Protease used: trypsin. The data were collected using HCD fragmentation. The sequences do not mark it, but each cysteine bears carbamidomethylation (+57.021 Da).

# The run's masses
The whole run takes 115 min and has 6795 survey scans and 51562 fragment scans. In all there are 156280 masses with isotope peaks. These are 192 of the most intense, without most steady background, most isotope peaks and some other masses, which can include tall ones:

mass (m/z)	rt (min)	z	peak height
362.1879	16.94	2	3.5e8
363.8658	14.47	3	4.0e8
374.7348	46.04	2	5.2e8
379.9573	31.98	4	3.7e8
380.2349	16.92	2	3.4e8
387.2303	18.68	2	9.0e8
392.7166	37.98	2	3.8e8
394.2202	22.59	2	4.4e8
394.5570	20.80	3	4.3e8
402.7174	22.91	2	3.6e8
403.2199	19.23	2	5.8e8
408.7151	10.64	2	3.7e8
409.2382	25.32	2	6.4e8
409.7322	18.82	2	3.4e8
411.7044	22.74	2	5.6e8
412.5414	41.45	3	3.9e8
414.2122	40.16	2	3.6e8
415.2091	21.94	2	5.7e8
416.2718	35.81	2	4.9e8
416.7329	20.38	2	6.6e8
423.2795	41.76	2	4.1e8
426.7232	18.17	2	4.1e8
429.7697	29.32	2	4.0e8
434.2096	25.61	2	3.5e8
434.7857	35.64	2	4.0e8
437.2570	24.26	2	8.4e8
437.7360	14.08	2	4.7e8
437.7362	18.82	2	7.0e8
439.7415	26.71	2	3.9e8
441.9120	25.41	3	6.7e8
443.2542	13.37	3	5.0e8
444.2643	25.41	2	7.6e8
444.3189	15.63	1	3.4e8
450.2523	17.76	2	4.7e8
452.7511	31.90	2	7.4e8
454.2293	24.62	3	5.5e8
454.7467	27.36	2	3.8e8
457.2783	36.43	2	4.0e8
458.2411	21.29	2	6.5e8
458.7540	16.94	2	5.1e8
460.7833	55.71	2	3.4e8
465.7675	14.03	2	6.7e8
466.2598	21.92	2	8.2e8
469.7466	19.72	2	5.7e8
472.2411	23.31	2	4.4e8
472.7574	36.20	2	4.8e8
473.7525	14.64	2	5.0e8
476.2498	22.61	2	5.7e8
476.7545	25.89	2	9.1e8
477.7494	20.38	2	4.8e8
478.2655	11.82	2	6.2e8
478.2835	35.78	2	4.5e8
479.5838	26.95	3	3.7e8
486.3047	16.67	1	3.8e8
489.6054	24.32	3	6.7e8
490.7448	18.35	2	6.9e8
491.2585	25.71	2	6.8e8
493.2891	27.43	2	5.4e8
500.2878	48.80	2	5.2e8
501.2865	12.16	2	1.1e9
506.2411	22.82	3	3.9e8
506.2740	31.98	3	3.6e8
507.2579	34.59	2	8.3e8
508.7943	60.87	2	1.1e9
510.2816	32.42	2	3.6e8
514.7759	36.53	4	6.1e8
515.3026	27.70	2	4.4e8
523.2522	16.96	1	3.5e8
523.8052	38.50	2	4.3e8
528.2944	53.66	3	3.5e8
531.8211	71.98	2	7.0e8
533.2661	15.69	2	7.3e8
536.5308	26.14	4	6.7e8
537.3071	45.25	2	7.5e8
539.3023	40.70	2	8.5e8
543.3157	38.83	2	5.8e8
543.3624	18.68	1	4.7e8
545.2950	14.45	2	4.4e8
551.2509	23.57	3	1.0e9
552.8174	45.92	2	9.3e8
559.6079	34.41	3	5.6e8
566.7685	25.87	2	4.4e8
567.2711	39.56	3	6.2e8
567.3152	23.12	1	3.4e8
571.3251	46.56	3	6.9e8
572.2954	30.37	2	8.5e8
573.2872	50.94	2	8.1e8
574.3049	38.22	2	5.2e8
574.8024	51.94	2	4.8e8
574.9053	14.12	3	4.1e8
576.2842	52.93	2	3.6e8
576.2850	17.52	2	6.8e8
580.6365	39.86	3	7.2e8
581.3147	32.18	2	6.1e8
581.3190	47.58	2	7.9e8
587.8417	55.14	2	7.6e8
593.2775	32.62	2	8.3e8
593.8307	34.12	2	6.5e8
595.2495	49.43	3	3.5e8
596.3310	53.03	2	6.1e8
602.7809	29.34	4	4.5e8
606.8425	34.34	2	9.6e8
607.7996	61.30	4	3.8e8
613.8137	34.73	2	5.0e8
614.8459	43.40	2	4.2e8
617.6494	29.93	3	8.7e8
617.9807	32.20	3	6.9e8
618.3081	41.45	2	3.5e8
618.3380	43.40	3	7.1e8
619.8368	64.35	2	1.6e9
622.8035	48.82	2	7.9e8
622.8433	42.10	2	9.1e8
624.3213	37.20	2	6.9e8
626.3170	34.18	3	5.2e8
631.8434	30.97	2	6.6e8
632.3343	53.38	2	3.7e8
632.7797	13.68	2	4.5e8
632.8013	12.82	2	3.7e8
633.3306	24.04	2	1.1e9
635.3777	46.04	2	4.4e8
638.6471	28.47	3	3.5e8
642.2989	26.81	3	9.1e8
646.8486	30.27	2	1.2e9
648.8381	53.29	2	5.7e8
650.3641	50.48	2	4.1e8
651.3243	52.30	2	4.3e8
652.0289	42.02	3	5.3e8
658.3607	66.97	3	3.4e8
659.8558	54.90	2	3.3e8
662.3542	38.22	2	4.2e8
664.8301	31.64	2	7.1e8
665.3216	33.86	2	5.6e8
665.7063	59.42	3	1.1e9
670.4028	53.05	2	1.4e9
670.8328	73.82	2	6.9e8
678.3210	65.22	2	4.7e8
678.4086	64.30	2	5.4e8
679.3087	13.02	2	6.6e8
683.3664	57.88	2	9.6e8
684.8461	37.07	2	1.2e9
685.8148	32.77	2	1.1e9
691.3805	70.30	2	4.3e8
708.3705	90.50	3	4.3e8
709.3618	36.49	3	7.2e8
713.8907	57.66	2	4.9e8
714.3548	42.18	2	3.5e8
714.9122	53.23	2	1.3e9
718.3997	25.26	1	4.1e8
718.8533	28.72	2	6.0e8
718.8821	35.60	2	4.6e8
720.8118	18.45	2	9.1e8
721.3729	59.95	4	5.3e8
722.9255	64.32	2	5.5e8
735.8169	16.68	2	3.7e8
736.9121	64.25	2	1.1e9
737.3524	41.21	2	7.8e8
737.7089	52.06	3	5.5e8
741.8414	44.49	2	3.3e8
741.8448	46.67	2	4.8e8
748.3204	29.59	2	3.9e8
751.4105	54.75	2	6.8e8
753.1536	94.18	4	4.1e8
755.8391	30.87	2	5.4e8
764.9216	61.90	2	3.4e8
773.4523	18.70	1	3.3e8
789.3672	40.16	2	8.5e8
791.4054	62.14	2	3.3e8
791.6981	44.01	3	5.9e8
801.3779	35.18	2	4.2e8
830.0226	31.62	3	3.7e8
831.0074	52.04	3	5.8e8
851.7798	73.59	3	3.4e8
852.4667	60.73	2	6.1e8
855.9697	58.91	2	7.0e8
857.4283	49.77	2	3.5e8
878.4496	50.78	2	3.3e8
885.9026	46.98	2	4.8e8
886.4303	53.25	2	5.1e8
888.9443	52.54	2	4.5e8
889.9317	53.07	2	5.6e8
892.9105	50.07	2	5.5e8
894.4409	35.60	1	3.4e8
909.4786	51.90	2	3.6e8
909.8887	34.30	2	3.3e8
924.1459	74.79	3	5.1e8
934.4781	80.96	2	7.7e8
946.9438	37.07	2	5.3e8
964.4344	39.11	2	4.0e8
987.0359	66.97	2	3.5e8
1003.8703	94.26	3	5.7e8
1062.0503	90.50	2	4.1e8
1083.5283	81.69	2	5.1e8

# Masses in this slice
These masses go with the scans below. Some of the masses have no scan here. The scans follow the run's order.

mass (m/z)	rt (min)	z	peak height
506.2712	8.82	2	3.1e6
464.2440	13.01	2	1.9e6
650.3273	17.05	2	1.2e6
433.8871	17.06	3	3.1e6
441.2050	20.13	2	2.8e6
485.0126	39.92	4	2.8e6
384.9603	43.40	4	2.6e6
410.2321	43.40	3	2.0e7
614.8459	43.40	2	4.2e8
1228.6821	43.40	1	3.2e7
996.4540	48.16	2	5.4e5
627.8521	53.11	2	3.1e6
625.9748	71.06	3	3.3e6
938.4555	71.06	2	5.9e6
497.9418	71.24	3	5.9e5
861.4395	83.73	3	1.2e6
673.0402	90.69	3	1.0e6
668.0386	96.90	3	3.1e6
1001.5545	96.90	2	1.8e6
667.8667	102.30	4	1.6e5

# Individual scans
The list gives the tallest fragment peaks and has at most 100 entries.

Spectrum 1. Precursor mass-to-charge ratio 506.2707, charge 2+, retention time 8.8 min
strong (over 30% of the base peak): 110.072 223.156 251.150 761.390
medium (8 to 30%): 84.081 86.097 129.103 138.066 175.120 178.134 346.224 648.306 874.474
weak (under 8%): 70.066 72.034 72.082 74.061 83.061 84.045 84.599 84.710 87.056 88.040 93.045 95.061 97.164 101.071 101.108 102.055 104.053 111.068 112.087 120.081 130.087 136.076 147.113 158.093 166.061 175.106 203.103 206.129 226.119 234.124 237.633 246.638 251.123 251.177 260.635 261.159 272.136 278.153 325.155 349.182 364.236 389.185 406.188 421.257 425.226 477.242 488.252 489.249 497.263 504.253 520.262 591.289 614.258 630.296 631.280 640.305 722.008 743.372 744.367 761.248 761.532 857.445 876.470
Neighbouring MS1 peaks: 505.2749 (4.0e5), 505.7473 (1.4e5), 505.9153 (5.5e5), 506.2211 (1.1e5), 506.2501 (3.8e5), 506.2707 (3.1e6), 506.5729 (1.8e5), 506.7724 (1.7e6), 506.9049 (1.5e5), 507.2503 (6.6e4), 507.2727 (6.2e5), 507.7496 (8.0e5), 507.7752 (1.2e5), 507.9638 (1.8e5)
Candidate: HLLGSSQNR - 99%
Fragment assignments: 84.045 = immonium Q-NH3 | 86.097 = immonium L/I | 87.056 = immonium N | 101.071 = immonium Q | 110.072 = immonium H | 112.087 = immonium R-NH3 | 158.093 = y1-NH3 | 175.120 = y1 | 223.156 = a2 | 251.150 = b2 | 272.136 = y2-NH3 | 346.224 = b3-H2O | 364.236 = b3 | 421.257 = b4 | 497.263 = prec-H2O²⁺ | 504.253 = y4 | 591.289 = y5 | 630.296 = y6-H2O | 631.280 = y6-NH3 | 648.306 = y6 | 744.367 = y7-NH3 | 761.390 = y7 | 857.445 = y8-NH3 | 874.474 = y8
Likely interfering peptide: ERPHEQVYQSSR [z=3] - 349.182 = y3 | 477.242 = y4 | 520.262 = b4 | 640.305 = y5

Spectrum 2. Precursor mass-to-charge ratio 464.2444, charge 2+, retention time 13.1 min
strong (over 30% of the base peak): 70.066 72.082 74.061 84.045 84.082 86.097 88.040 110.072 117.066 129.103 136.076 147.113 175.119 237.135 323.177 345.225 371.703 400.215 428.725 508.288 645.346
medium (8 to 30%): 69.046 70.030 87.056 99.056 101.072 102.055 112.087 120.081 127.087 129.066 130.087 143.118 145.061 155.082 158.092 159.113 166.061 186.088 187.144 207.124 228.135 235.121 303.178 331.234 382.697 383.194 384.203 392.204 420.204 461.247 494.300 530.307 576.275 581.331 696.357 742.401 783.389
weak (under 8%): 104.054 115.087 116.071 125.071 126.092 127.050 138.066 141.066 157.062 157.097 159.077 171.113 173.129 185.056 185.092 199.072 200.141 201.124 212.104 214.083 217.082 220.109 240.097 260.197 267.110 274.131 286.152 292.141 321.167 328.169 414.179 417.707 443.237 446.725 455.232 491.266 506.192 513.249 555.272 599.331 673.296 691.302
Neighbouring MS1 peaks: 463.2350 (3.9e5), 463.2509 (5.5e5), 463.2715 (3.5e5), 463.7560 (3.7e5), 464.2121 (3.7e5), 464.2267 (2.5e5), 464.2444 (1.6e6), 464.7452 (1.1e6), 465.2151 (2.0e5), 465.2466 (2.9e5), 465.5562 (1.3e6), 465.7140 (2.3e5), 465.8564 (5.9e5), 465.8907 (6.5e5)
Candidate: AGGPHYGLR - 99%
Fragment assignments: 70.066 = immonium P | 86.097 = immonium L/I | 101.072 = a2 | 110.072 = immonium H | 112.087 = immonium R-NH3 | 127.087 = int. GP-CO | 129.066 = b2 | 136.076 = immonium Y | 143.118 = int. GL-CO | 155.082 = int. GP | 158.092 = a3 | 171.113 = int. GL | 175.119 = y1 | 186.088 = b3 | 207.124 = int. PH-CO | 212.104 = int. GGP | 235.121 = int. PH | 292.141 = int. GPH | 323.177 = y5²⁺ | 345.225 = y3 | 371.703 = y6²⁺ | 392.204 = a5 | 400.215 = y7²⁺ | 420.204 = b5 | 428.725 = y8²⁺ | 491.266 = y4-NH3 | 508.288 = y4 | 645.346 = y5 | 742.401 = y6

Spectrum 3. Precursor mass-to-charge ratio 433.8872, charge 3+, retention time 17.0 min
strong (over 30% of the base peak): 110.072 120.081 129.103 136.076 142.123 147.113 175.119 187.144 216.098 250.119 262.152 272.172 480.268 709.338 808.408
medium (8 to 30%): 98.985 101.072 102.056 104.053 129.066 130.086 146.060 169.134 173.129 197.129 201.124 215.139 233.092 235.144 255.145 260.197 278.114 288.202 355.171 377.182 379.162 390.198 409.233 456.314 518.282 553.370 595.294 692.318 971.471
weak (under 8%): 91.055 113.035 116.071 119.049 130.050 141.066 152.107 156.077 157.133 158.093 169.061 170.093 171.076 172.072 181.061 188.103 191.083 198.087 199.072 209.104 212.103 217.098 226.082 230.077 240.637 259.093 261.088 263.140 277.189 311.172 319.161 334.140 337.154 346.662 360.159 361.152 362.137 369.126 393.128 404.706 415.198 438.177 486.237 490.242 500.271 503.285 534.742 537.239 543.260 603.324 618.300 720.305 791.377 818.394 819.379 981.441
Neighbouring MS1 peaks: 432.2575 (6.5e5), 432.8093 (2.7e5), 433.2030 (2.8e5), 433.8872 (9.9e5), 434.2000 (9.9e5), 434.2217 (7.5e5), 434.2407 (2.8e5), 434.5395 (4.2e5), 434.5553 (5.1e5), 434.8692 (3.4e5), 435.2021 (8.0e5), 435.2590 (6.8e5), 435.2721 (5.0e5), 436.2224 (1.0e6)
Candidate: ITNYVNDAHPR - 99%
Fragment assignments: 110.072 = immonium H | 136.076 = immonium Y | 158.093 = y1-NH3 | 175.119 = y1 | 187.144 = a2 | 188.103 = int. TN-CO | 197.129 = b2-H2O | 198.087 = int. TN-H2O | 209.104 = int. AH | 215.139 = b2 | 216.098 = int. TN | 230.077 = int. ND | 235.144 = int. YV-CO | 240.637 = y4²⁺ | 250.119 = int. NY-CO | 255.145 = y2-NH3 | 263.140 = int. YV | 272.172 = y2 | 278.114 = int. NY | 311.172 = b3-H2O | 346.662 = y6-NH3²⁺ | 355.171 = y6²⁺ | 361.152 = int. TNY-H2O | 377.182 = int. NYV | 379.162 = int. TNY | 404.706 = y7²⁺ | 409.233 = y3 | 480.268 = y4 | 486.237 = y8²⁺ | 534.742 = y9-NH3²⁺ | 543.260 = y9²⁺ | 595.294 = y5 | 692.318 = y6-NH3 | 709.338 = y6 | 791.377 = y7-NH3 | 808.408 = y7 | 971.471 = y8

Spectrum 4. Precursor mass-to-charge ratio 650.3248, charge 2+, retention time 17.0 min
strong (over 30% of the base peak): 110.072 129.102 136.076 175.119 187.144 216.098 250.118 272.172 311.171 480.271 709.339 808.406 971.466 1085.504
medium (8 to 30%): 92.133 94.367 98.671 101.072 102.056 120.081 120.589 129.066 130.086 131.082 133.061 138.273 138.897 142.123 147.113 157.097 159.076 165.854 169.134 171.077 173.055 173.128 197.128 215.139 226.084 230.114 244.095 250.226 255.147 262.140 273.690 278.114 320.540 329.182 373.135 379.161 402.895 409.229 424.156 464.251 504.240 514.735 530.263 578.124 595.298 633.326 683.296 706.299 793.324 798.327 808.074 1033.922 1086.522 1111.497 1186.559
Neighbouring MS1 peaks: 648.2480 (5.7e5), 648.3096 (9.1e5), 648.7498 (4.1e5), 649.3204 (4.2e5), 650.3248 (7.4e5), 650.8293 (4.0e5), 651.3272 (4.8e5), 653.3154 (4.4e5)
Same neutral mass as scan 3, in a different charge state and at about the same time. The peaks in common include that scan's y1, y2, y3, y4, y5, y6, y7 and y8.
Candidate: ITNYVNDAHPR - 99%
Fragment assignments: 110.072 = immonium H | 136.076 = immonium Y | 175.119 = y1 | 187.144 = a2 | 197.128 = b2-H2O | 215.139 = b2 | 216.098 = int. TN | 250.118 = int. NY-CO | 255.147 = y2-NH3 | 272.172 = y2 | 278.114 = int. NY | 311.171 = b3-H2O | 329.182 = b3 | 379.161 = int. TNY | 409.229 = y3 | 480.271 = y4 | 595.298 = y5 | 709.339 = y6 | 808.406 = y7 | 971.466 = y8 | 1085.504 = y9 | 1186.559 = y10

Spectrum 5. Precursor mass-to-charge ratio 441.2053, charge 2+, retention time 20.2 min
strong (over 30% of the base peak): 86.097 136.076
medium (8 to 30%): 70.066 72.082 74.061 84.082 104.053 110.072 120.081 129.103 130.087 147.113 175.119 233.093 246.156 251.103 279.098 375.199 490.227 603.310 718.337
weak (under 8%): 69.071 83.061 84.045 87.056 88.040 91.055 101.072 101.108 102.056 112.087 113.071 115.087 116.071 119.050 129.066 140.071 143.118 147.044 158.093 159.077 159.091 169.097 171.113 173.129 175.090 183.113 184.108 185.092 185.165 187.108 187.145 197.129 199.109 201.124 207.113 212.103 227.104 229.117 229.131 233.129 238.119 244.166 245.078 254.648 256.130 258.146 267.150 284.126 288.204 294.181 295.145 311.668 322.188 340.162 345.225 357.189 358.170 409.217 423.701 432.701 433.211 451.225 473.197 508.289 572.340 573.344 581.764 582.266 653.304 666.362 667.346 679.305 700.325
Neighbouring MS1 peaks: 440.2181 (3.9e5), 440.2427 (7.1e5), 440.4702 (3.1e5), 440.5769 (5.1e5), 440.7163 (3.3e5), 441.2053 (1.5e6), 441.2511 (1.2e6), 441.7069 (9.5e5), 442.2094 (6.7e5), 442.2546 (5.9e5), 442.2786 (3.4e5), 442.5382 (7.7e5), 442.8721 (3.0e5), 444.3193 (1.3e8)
Candidate: YDLDEAR - 99%
Fragment assignments: 84.045 = immonium E-H2O | 86.097 = immonium L/I | 88.040 = immonium D | 102.056 = immonium E | 112.087 = immonium R-NH3 | 136.076 = immonium Y | 158.093 = y1-NH3 | 175.119 = y1 | 201.124 = int. DL-CO | 229.117 = int. DL | 229.131 = y2-NH3 | 245.078 = int. DE | 246.156 = y2 | 251.103 = a2 | 279.098 = b2 | 357.189 = y3-H2O | 358.170 = y3-NH3 | 375.199 = y3 | 473.197 = y4-NH3 | 490.227 = y4 | 603.310 = y5 | 700.325 = y6-H2O | 718.337 = y6

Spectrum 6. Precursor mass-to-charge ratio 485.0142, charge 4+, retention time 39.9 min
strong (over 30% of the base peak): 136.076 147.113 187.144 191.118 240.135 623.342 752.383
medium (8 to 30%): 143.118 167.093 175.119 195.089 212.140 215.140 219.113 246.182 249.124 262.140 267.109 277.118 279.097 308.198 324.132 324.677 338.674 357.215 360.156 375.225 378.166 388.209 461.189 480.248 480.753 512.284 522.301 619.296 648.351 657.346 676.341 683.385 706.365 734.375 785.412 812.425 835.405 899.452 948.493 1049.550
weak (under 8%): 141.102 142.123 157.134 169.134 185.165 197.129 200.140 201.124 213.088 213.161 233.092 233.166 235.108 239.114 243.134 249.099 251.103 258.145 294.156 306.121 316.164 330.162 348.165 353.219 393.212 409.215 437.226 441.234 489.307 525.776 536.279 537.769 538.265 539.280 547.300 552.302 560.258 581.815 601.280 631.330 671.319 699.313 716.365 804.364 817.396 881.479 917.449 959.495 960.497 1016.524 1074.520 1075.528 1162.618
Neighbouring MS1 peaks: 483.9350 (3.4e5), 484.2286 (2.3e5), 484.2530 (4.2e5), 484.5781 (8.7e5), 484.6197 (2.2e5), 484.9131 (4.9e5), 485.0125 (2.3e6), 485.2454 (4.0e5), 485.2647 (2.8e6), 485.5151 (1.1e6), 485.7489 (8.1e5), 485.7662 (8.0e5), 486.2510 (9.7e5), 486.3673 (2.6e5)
Candidate: [Delta:H(2)C(2)]-VNLEGHVLTIEGHHEVK - 90%
Fragment assignments: 147.113 = y1 | 212.140 = a2 | 240.135 = b2 | 246.182 = y2 | 294.156 = int. GHV | 306.121 = int. EGH-H2O | 324.132 = int. EGH | 330.162 = b6-NH3²⁺ | 338.674 = b6²⁺ | 353.219 = b3 | 357.215 = y3-H2O | 375.225 = y3 | 388.209 = b7²⁺ | 461.189 = int. EGHH | 480.753 = prec-NH3⁴⁺ | 512.284 = y4 | 539.280 = b5 | 581.815 = y10²⁺ | 631.330 = y5-H2O | 648.351 = a6 | 676.341 = b6 | 706.365 = y6 | 817.396 = y7-H2O | 835.405 = y7 | 948.493 = y8 | 1162.618 = y10

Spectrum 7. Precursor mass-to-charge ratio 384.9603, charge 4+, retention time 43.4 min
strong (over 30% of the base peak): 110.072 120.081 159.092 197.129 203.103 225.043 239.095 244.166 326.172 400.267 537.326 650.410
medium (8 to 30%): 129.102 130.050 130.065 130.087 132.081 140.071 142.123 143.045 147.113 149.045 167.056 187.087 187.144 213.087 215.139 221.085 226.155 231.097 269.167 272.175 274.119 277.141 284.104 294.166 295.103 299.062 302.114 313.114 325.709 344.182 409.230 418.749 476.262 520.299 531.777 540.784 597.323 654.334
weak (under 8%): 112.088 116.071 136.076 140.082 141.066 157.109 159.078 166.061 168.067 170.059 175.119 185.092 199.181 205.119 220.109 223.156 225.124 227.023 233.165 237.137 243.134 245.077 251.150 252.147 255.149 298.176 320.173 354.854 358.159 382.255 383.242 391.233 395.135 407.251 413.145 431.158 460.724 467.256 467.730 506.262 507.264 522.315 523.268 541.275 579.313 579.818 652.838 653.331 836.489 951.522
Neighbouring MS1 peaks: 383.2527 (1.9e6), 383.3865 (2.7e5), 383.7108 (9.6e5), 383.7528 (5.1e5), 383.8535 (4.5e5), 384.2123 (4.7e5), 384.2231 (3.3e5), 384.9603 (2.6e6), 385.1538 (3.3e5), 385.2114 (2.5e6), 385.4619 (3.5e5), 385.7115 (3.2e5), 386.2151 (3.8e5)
Candidate: ITELEDWIHRPK - 99%
Fragment assignments: 110.072 = immonium H | 112.088 = immonium R-NH3 | 129.102 = y1-H2O | 130.087 = y1-NH3 | 147.113 = y1 | 159.092 = immonium W | 187.144 = a2 | 197.129 = b2-H2O | 203.103 = int. TE-CO | 213.087 = int. TE-H2O | 215.139 = b2 | 223.156 = int. IH-CO | 225.124 = int. EL-H2O | 226.155 = y2-H2O | 231.097 = int. TE | 243.134 = int. EL | 244.166 = y2 | 245.077 = int. ED | 251.150 = int. IH | 269.167 = y4²⁺ | 274.119 = int. DW-CO | 294.166 = int. HR | 302.114 = int. DW | 325.709 = y5²⁺ | 326.172 = b3-H2O | 344.182 = b3 | 358.159 = int. LED | 382.255 = y3-H2O | 383.242 = y3-NH3 | 400.267 = y3 | 407.251 = int. IHR | 413.145 = int. EDW-H2O | 418.749 = y6²⁺ | 431.158 = int. EDW | 467.256 = y7-H2O²⁺ | 476.262 = y7²⁺ | 520.299 = y4-NH3 | 531.777 = y8-H2O²⁺ | 537.326 = y4 | 540.784 = y8²⁺ | 597.323 = y9²⁺ | 650.410 = y5 | 652.838 = y10-H2O²⁺ | 653.331 = y10-NH3²⁺ | 836.489 = y6 | 951.522 = y7

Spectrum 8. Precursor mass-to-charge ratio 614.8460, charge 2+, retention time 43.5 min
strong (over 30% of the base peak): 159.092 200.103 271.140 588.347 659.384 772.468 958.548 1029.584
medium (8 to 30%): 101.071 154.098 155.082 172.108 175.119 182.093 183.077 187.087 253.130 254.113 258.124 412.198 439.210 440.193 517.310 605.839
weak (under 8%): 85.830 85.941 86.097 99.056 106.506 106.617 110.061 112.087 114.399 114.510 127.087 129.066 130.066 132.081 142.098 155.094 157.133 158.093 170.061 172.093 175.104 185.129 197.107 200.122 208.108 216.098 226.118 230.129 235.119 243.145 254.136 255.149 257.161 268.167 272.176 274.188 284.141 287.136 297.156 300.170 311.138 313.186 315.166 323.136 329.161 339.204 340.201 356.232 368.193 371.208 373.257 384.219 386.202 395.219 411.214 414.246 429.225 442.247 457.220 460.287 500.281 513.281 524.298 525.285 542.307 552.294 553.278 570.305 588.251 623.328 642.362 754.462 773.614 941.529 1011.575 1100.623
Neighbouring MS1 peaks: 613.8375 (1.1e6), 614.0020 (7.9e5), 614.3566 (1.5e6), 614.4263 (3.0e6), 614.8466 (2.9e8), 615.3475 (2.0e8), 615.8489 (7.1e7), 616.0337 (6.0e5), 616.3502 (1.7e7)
Candidate: QAAWLAAGSVVR - 99%
Fragment assignments: 86.097 = immonium L/I | 101.071 = a1 | 112.087 = immonium R-NH3 | 129.066 = int. AG | 157.133 = int. LA-CO | 158.093 = y1-NH3 | 159.092 = immonium W | 172.108 = a2 | 175.119 = y1 | 182.093 = b2-H2O | 183.077 = b2-NH3 | 185.129 = int. LA | 200.103 = b2 | 216.098 = int. AGS | 230.129 = int. AW-CO | 243.145 = a3 | 253.130 = b3-H2O | 254.113 = b3-NH3 | 257.161 = y2-NH3 | 258.124 = int. AW | 271.140 = b3 | 272.176 = int. WL-CO | 274.188 = y2 | 287.136 = int. AAGS | 300.170 = int. WL | 313.186 = int. LAAG | 315.166 = int. AGSV | 329.161 = int. AAW | 356.232 = y3-NH3 | 371.208 = int. AWL | 373.257 = y3 | 429.225 = a4 | 439.210 = b4-H2O | 440.193 = b4-NH3 | 442.247 = int. AAWL | 457.220 = b4 | 460.287 = y4 | 500.281 = y5-NH3 | 517.310 = y5 | 542.307 = y11-NH3²⁺ | 552.294 = b5-H2O | 553.278 = b5-NH3 | 570.305 = b5 | 588.347 = y6 | 605.839 = prec-H2O²⁺ | 623.328 = b6-H2O | 642.362 = y7-NH3 | 659.384 = y7 | 754.462 = y8-H2O | 772.468 = y8 | 941.529 = y9-NH3 | 958.548 = y9 | 1011.575 = y10-H2O | 1029.584 = y10 | 1100.623 = y11

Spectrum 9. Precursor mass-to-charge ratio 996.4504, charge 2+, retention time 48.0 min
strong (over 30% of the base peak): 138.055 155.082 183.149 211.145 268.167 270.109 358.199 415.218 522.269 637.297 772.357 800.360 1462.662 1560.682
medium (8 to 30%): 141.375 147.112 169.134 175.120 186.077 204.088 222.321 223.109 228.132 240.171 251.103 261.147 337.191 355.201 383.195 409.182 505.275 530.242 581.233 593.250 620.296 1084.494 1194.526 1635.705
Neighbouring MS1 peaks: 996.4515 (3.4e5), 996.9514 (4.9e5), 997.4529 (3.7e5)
Candidate: SPSHLDYPVSESYDGPLE - 90%
Fragment assignments: 155.082 = int. GP | 183.149 = int. PL-CO | 211.145 = int. PL | 223.109 = int. SY-CO | 251.103 = int. SY | 261.147 = y2 | 268.167 = int. GPL | 270.109 = int. DGP | 358.199 = y3 | 383.195 = int. DGPL | 409.182 = b4 | 415.218 = y4 | 522.269 = b5 | 530.242 = y5 | 637.297 = b6 | 800.360 = b7 | 1194.526 = b11-H2O | 1462.662 = b13

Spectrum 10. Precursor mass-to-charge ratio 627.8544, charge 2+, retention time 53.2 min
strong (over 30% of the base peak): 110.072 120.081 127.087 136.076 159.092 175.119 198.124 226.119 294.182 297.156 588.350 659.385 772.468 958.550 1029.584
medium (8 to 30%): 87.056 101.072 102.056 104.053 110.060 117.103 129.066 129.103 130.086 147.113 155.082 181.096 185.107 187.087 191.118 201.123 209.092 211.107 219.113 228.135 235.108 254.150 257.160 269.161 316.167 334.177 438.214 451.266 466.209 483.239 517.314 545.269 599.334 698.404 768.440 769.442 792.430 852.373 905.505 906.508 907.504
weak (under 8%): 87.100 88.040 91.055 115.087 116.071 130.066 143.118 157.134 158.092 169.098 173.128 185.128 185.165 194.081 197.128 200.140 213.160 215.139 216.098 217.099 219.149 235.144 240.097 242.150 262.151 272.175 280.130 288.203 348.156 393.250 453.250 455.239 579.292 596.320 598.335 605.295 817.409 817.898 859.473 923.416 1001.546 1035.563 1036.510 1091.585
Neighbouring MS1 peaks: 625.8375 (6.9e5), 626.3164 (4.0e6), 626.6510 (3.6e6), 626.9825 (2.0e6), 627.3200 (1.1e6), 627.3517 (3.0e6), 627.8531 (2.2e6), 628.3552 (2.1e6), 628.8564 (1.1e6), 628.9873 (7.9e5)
Against scan 8, this peptide measures about 26.02 Da heavier. The peaks in common include that scan's y1, y5, y6, y7, y8, y9 and y10. Shifted by that mass: that scan's b2 to 226.119, b3 to 297.156, b4 to 483.239, b5 to 596.320.
Candidate: [Delta:H(2)C(2)]-QAAWLAAGSVVR - 90%
Fragment assignments: 101.072 = immonium Q | 127.087 = a1 | 129.066 = int. AG | 155.082 = b1 | 157.134 = int. LA-CO | 158.092 = y1-NH3 | 159.092 = immonium W | 175.119 = y1 | 185.128 = int. LA | 198.124 = a2 | 209.092 = b2-NH3 | 216.098 = int. AGS | 226.119 = b2 | 257.160 = y2-NH3 | 269.161 = a3 | 280.130 = b3-NH3 | 297.156 = b3 | 455.239 = a4 | 466.209 = b4-NH3 | 483.239 = b4 | 517.314 = y5 | 579.292 = b5-NH3 | 588.350 = y6 | 596.320 = b5 | 659.385 = y7 | 772.468 = y8 | 958.550 = y9 | 1029.584 = y10

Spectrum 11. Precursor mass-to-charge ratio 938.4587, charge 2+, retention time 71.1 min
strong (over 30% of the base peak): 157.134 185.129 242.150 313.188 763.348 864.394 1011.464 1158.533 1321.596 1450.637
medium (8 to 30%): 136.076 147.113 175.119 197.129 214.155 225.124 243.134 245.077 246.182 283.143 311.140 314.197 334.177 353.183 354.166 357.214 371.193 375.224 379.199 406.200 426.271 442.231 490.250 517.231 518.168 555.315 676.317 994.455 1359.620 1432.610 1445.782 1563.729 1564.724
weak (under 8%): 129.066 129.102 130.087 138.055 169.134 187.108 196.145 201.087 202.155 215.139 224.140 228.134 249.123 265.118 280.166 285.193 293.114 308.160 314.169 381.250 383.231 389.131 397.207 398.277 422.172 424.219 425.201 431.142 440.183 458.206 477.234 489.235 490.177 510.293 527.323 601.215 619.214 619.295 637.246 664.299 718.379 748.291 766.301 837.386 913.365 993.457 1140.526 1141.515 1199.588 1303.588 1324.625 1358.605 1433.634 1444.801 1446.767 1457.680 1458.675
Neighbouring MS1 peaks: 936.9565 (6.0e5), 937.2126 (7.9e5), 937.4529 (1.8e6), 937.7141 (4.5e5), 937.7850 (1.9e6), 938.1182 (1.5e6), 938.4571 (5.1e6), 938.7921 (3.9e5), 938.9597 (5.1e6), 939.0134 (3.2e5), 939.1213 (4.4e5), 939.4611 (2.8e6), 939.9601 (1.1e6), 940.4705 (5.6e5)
Candidate: ALQLEYFFTSGEDEVK - 99%
Fragment assignments: 129.102 = y1-H2O | 130.087 = y1-NH3 | 136.076 = immonium Y | 147.113 = y1 | 157.134 = a2 | 185.129 = b2 | 214.155 = int. LQ-CO | 215.139 = int. LE-CO | 225.124 = int. LE-H2O | 242.150 = int. LQ | 243.134 = int. LE | 245.077 = int. ED | 246.182 = y2 | 249.123 = int. FT | 265.118 = int. EY-CO | 283.143 = int. YF-CO | 285.193 = a3 | 293.114 = int. EY | 311.140 = int. YF | 313.188 = b3 | 353.183 = int. QLE-H2O | 357.214 = y3-H2O | 371.193 = int. QLE | 375.224 = y3 | 389.131 = int. SGED | 398.277 = a4 | 406.200 = int. LEY | 422.172 = int. EYF-H2O | 426.271 = b4 | 431.142 = int. GEDE | 440.183 = int. EYF | 458.206 = int. YFF | 490.250 = y4 | 527.323 = a5 | 555.315 = b5 | 619.295 = y5 | 676.317 = y6 | 718.379 = b6 | 763.348 = y7 | 837.386 = y14-H2O²⁺ | 864.394 = y8 | 993.457 = y9-H2O | 1011.464 = y9 | 1140.526 = y10-H2O | 1141.515 = y10-NH3 | 1158.533 = y10 | 1303.588 = y11-H2O | 1321.596 = y11 | 1450.637 = y12 | 1563.729 = y13 | 1564.724 = y13+i

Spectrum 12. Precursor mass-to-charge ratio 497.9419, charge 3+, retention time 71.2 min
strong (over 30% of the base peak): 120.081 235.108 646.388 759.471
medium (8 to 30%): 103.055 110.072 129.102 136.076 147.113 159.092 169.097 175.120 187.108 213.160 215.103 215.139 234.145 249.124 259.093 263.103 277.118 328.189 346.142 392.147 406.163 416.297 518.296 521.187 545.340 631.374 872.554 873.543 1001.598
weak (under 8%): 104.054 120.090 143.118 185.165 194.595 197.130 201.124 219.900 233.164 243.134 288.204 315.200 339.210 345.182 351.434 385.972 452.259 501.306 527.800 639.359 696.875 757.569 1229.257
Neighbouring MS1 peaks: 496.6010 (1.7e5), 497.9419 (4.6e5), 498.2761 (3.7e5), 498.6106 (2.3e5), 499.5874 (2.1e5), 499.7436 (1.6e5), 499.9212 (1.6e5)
Candidate: VDFEEIITELRK - 99%
Fragment assignments: 120.081 = immonium F | 129.102 = y1-H2O | 147.113 = y1 | 187.108 = a2 | 197.130 = int. IT-H2O | 215.103 = b2 | 215.139 = int. IT | 235.108 = int. DF-CO | 243.134 = int. EI | 249.124 = int. FE-CO | 259.093 = int. EE | 263.103 = int. DF | 277.118 = int. FE | 392.147 = int. DFE | 406.163 = int. FEE | 416.297 = y3 | 501.306 = y8²⁺ | 521.187 = int. DFEE | 545.340 = y4 | 639.359 = y10²⁺ | 646.388 = y5 | 696.875 = y11²⁺ | 759.471 = y6 | 872.554 = y7 | 1001.598 = y8

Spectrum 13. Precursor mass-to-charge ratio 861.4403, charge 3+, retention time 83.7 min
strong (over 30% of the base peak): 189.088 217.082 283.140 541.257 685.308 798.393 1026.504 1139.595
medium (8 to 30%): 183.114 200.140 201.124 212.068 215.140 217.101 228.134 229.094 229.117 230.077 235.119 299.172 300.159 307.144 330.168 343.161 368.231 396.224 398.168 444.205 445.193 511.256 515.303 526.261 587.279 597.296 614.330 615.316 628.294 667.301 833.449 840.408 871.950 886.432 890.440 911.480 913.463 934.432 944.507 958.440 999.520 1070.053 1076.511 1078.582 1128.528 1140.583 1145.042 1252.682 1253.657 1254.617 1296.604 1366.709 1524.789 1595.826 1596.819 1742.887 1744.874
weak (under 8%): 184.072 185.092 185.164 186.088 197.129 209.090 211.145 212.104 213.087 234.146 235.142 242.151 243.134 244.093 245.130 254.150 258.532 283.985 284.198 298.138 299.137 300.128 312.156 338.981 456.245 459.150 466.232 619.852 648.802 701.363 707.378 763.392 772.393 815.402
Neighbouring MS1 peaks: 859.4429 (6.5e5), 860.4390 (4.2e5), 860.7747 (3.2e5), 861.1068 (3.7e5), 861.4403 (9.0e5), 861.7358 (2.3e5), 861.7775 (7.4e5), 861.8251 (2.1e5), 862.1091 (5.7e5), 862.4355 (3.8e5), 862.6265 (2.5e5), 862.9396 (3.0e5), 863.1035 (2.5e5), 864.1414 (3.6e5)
Candidate: SELDPANIFASANLIDIIGSPHCK - 99%
Fragment assignments: 185.092 = int. SP | 186.088 = int. AN | 189.088 = a2 | 200.140 = int. NI-CO | 201.124 = int. LD-CO | 213.087 = int. DP | 215.140 = int. EL-CO | 217.082 = b2 | 228.134 = int. NI | 229.117 = int. LD | 235.119 = int. PH | 243.134 = int. EL | 283.140 = int. PAN | 284.198 = int. IIG | 299.172 = int. ANI | 307.144 = y2 | 312.156 = b3-H2O | 330.168 = b3 | 343.161 = y6²⁺ | 396.224 = int. PANI | 398.168 = int. DPAN | 444.205 = y3 | 445.193 = b4 | 456.245 = y8²⁺ | 541.257 = y4 | 614.330 = int. PANIFA | 628.294 = y5 | 667.301 = y6-H2O | 685.308 = y6 | 798.393 = y7 | 840.408 = b8 | 871.950 = y16²⁺ | 911.480 = y8 | 1026.504 = y9 | 1128.528 = b11-NH3 | 1139.595 = y10 | 1252.682 = y11 | 1366.709 = y12 | 1524.789 = y14 | 1595.826 = y15 | 1596.819 = y15+i | 1742.887 = y16

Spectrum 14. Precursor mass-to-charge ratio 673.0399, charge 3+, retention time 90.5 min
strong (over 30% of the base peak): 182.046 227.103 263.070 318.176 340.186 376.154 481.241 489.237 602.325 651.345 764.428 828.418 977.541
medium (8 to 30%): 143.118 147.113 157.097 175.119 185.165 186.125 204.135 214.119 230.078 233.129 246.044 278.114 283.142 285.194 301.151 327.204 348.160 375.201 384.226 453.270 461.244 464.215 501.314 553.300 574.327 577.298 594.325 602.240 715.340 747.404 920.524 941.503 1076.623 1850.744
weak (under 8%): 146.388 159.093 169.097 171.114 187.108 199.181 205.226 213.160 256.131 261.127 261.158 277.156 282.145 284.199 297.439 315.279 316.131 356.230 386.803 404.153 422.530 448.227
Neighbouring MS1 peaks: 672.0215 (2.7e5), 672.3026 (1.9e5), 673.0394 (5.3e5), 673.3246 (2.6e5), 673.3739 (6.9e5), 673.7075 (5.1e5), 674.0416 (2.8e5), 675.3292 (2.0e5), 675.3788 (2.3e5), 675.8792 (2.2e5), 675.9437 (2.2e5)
Candidate: DM[Oxidation]IILPELVGGVIGIYNGK - 99%
Fragment assignments: 143.118 = int. IG-CO | 147.113 = y1 | 157.097 = int. VG | 171.114 = int. IG | 185.165 = int. LV-CO | 186.125 = y2-H2O | 187.108 = y2-NH3 | 204.135 = y2 | 213.160 = int. LV | 214.119 = int. VGG | 227.103 = int. PE | 261.127 = int. M[Oxidation]I | 263.070 = b2 | 277.156 = int. IY | 278.114 = int. YN | 284.199 = int. IGI | 301.151 = y3-NH3 | 318.176 = y3 | 327.204 = int. LVGG | 340.186 = int. LPE | 348.160 = a3 | 376.154 = b3 | 453.270 = int. ILPE | 461.244 = a4 | 464.215 = y4-NH3 | 481.241 = y4 | 489.237 = b4 | 553.300 = int. PELVGG | 574.327 = a5 | 577.298 = y5-NH3 | 594.325 = y5 | 602.325 = b5 | 651.345 = y6 | 747.404 = y7-NH3 | 764.428 = y7 | 828.418 = b7 | 920.524 = y9 | 941.503 = b8 | 977.541 = y10

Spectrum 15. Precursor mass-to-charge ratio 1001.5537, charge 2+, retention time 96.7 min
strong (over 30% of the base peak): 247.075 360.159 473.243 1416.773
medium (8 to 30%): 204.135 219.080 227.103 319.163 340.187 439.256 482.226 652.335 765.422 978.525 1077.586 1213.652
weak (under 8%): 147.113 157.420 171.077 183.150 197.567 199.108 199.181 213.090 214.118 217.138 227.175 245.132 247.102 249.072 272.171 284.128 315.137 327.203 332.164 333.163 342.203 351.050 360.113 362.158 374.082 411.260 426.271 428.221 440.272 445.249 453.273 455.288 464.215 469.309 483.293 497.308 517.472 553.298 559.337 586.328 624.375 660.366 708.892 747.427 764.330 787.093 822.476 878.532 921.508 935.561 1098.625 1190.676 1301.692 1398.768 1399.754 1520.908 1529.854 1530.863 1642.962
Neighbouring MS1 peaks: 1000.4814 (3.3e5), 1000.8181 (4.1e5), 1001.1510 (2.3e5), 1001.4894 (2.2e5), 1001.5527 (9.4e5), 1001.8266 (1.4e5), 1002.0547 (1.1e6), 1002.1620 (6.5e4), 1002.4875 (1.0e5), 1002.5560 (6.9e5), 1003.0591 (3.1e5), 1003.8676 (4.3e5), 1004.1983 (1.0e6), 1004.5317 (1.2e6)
Candidate: DMIILPELVGGVIGIYN[Deamidated]GK - 99%
Fragment assignments: 147.113 = y1 | 199.108 = int. PE-CO | 199.181 = int. II-CO | 204.135 = y2 | 214.118 = int. VGG | 217.138 = int. MI-CO | 219.080 = a2 | 227.103 = int. PE | 227.175 = int. II | 245.132 = int. MI | 247.075 = b2 | 319.163 = y3 | 327.203 = int. LVGG | 332.164 = a3 | 340.187 = int. LPE | 342.203 = int. ELV | 360.159 = b3 | 439.256 = int. PELV | 445.249 = a4 | 453.273 = int. ILPE | 464.215 = y4-H2O | 473.243 = b4 | 482.226 = y4 | 553.298 = int. PELVGG | 586.328 = b5 | 652.335 = y6 | 660.366 = y13²⁺ | 708.892 = y14²⁺ | 765.422 = y7 | 921.508 = y9 | 978.525 = y10 | 1077.586 = y11 | 1190.676 = y12 | 1398.768 = y14-H2O | 1399.754 = y14-NH3 | 1416.773 = y14 | 1529.854 = y15 | 1530.863 = y15+i | 1642.962 = y16

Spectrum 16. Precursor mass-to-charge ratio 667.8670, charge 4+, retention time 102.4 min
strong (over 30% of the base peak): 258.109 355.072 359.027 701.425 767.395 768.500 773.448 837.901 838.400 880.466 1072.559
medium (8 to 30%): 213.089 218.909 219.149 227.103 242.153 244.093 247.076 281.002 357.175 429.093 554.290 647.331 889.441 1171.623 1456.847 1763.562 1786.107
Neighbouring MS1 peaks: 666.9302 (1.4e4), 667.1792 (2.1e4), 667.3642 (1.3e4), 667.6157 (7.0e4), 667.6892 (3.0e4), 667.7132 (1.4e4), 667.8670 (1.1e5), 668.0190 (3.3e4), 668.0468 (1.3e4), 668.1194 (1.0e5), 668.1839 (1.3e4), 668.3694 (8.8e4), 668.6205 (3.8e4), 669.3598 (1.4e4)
Candidate: VNEPDLVLFVGEALVGNEAVDQLVK isolated at M+1 - 60%; something unlisted - 40%
Fragment assignments: 258.109 = int. GEA | 357.175 = int. DQL | 701.425 = y6 | 767.395 = b7 | 880.466 = b8 | 1072.559 = y10 | 1171.623 = y11

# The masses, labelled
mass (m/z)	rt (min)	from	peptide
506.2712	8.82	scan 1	HLLGSSQNR
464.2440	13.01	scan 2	AGGPHYGLR
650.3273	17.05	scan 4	ITNYVNDAHPR
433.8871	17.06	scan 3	ITNYVNDAHPR
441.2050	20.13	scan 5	YDLDEAR
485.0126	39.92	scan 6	[Delta:H(2)C(2)]-VNLEGHVLTIEGHHEVK
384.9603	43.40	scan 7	ITELEDWIHRPK
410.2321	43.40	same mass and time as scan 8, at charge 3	QAAWLAAGSVVR
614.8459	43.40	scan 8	QAAWLAAGSVVR
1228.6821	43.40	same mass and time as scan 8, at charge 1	QAAWLAAGSVVR
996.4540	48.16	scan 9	SPSHLDYPVSESYDGPLE
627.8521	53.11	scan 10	[Delta:H(2)C(2)]-QAAWLAAGSVVR
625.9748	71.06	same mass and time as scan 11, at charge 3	ALQLEYFFTSGEDEVK
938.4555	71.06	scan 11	ALQLEYFFTSGEDEVK
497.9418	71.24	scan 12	VDFEEIITELRK
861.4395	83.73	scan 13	SELDPANIFASANLIDIIGSPHCK
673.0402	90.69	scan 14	DM[Oxidation]IILPELVGGVIGIYNGK
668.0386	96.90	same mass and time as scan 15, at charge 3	DMIILPELVGGVIGIYN[Deamidated]GK
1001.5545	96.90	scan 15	DMIILPELVGGVIGIYN[Deamidated]GK
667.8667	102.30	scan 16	VNEPDLVLFVGEALVGNEAVDQLVK isolated at M+1 (uncertain)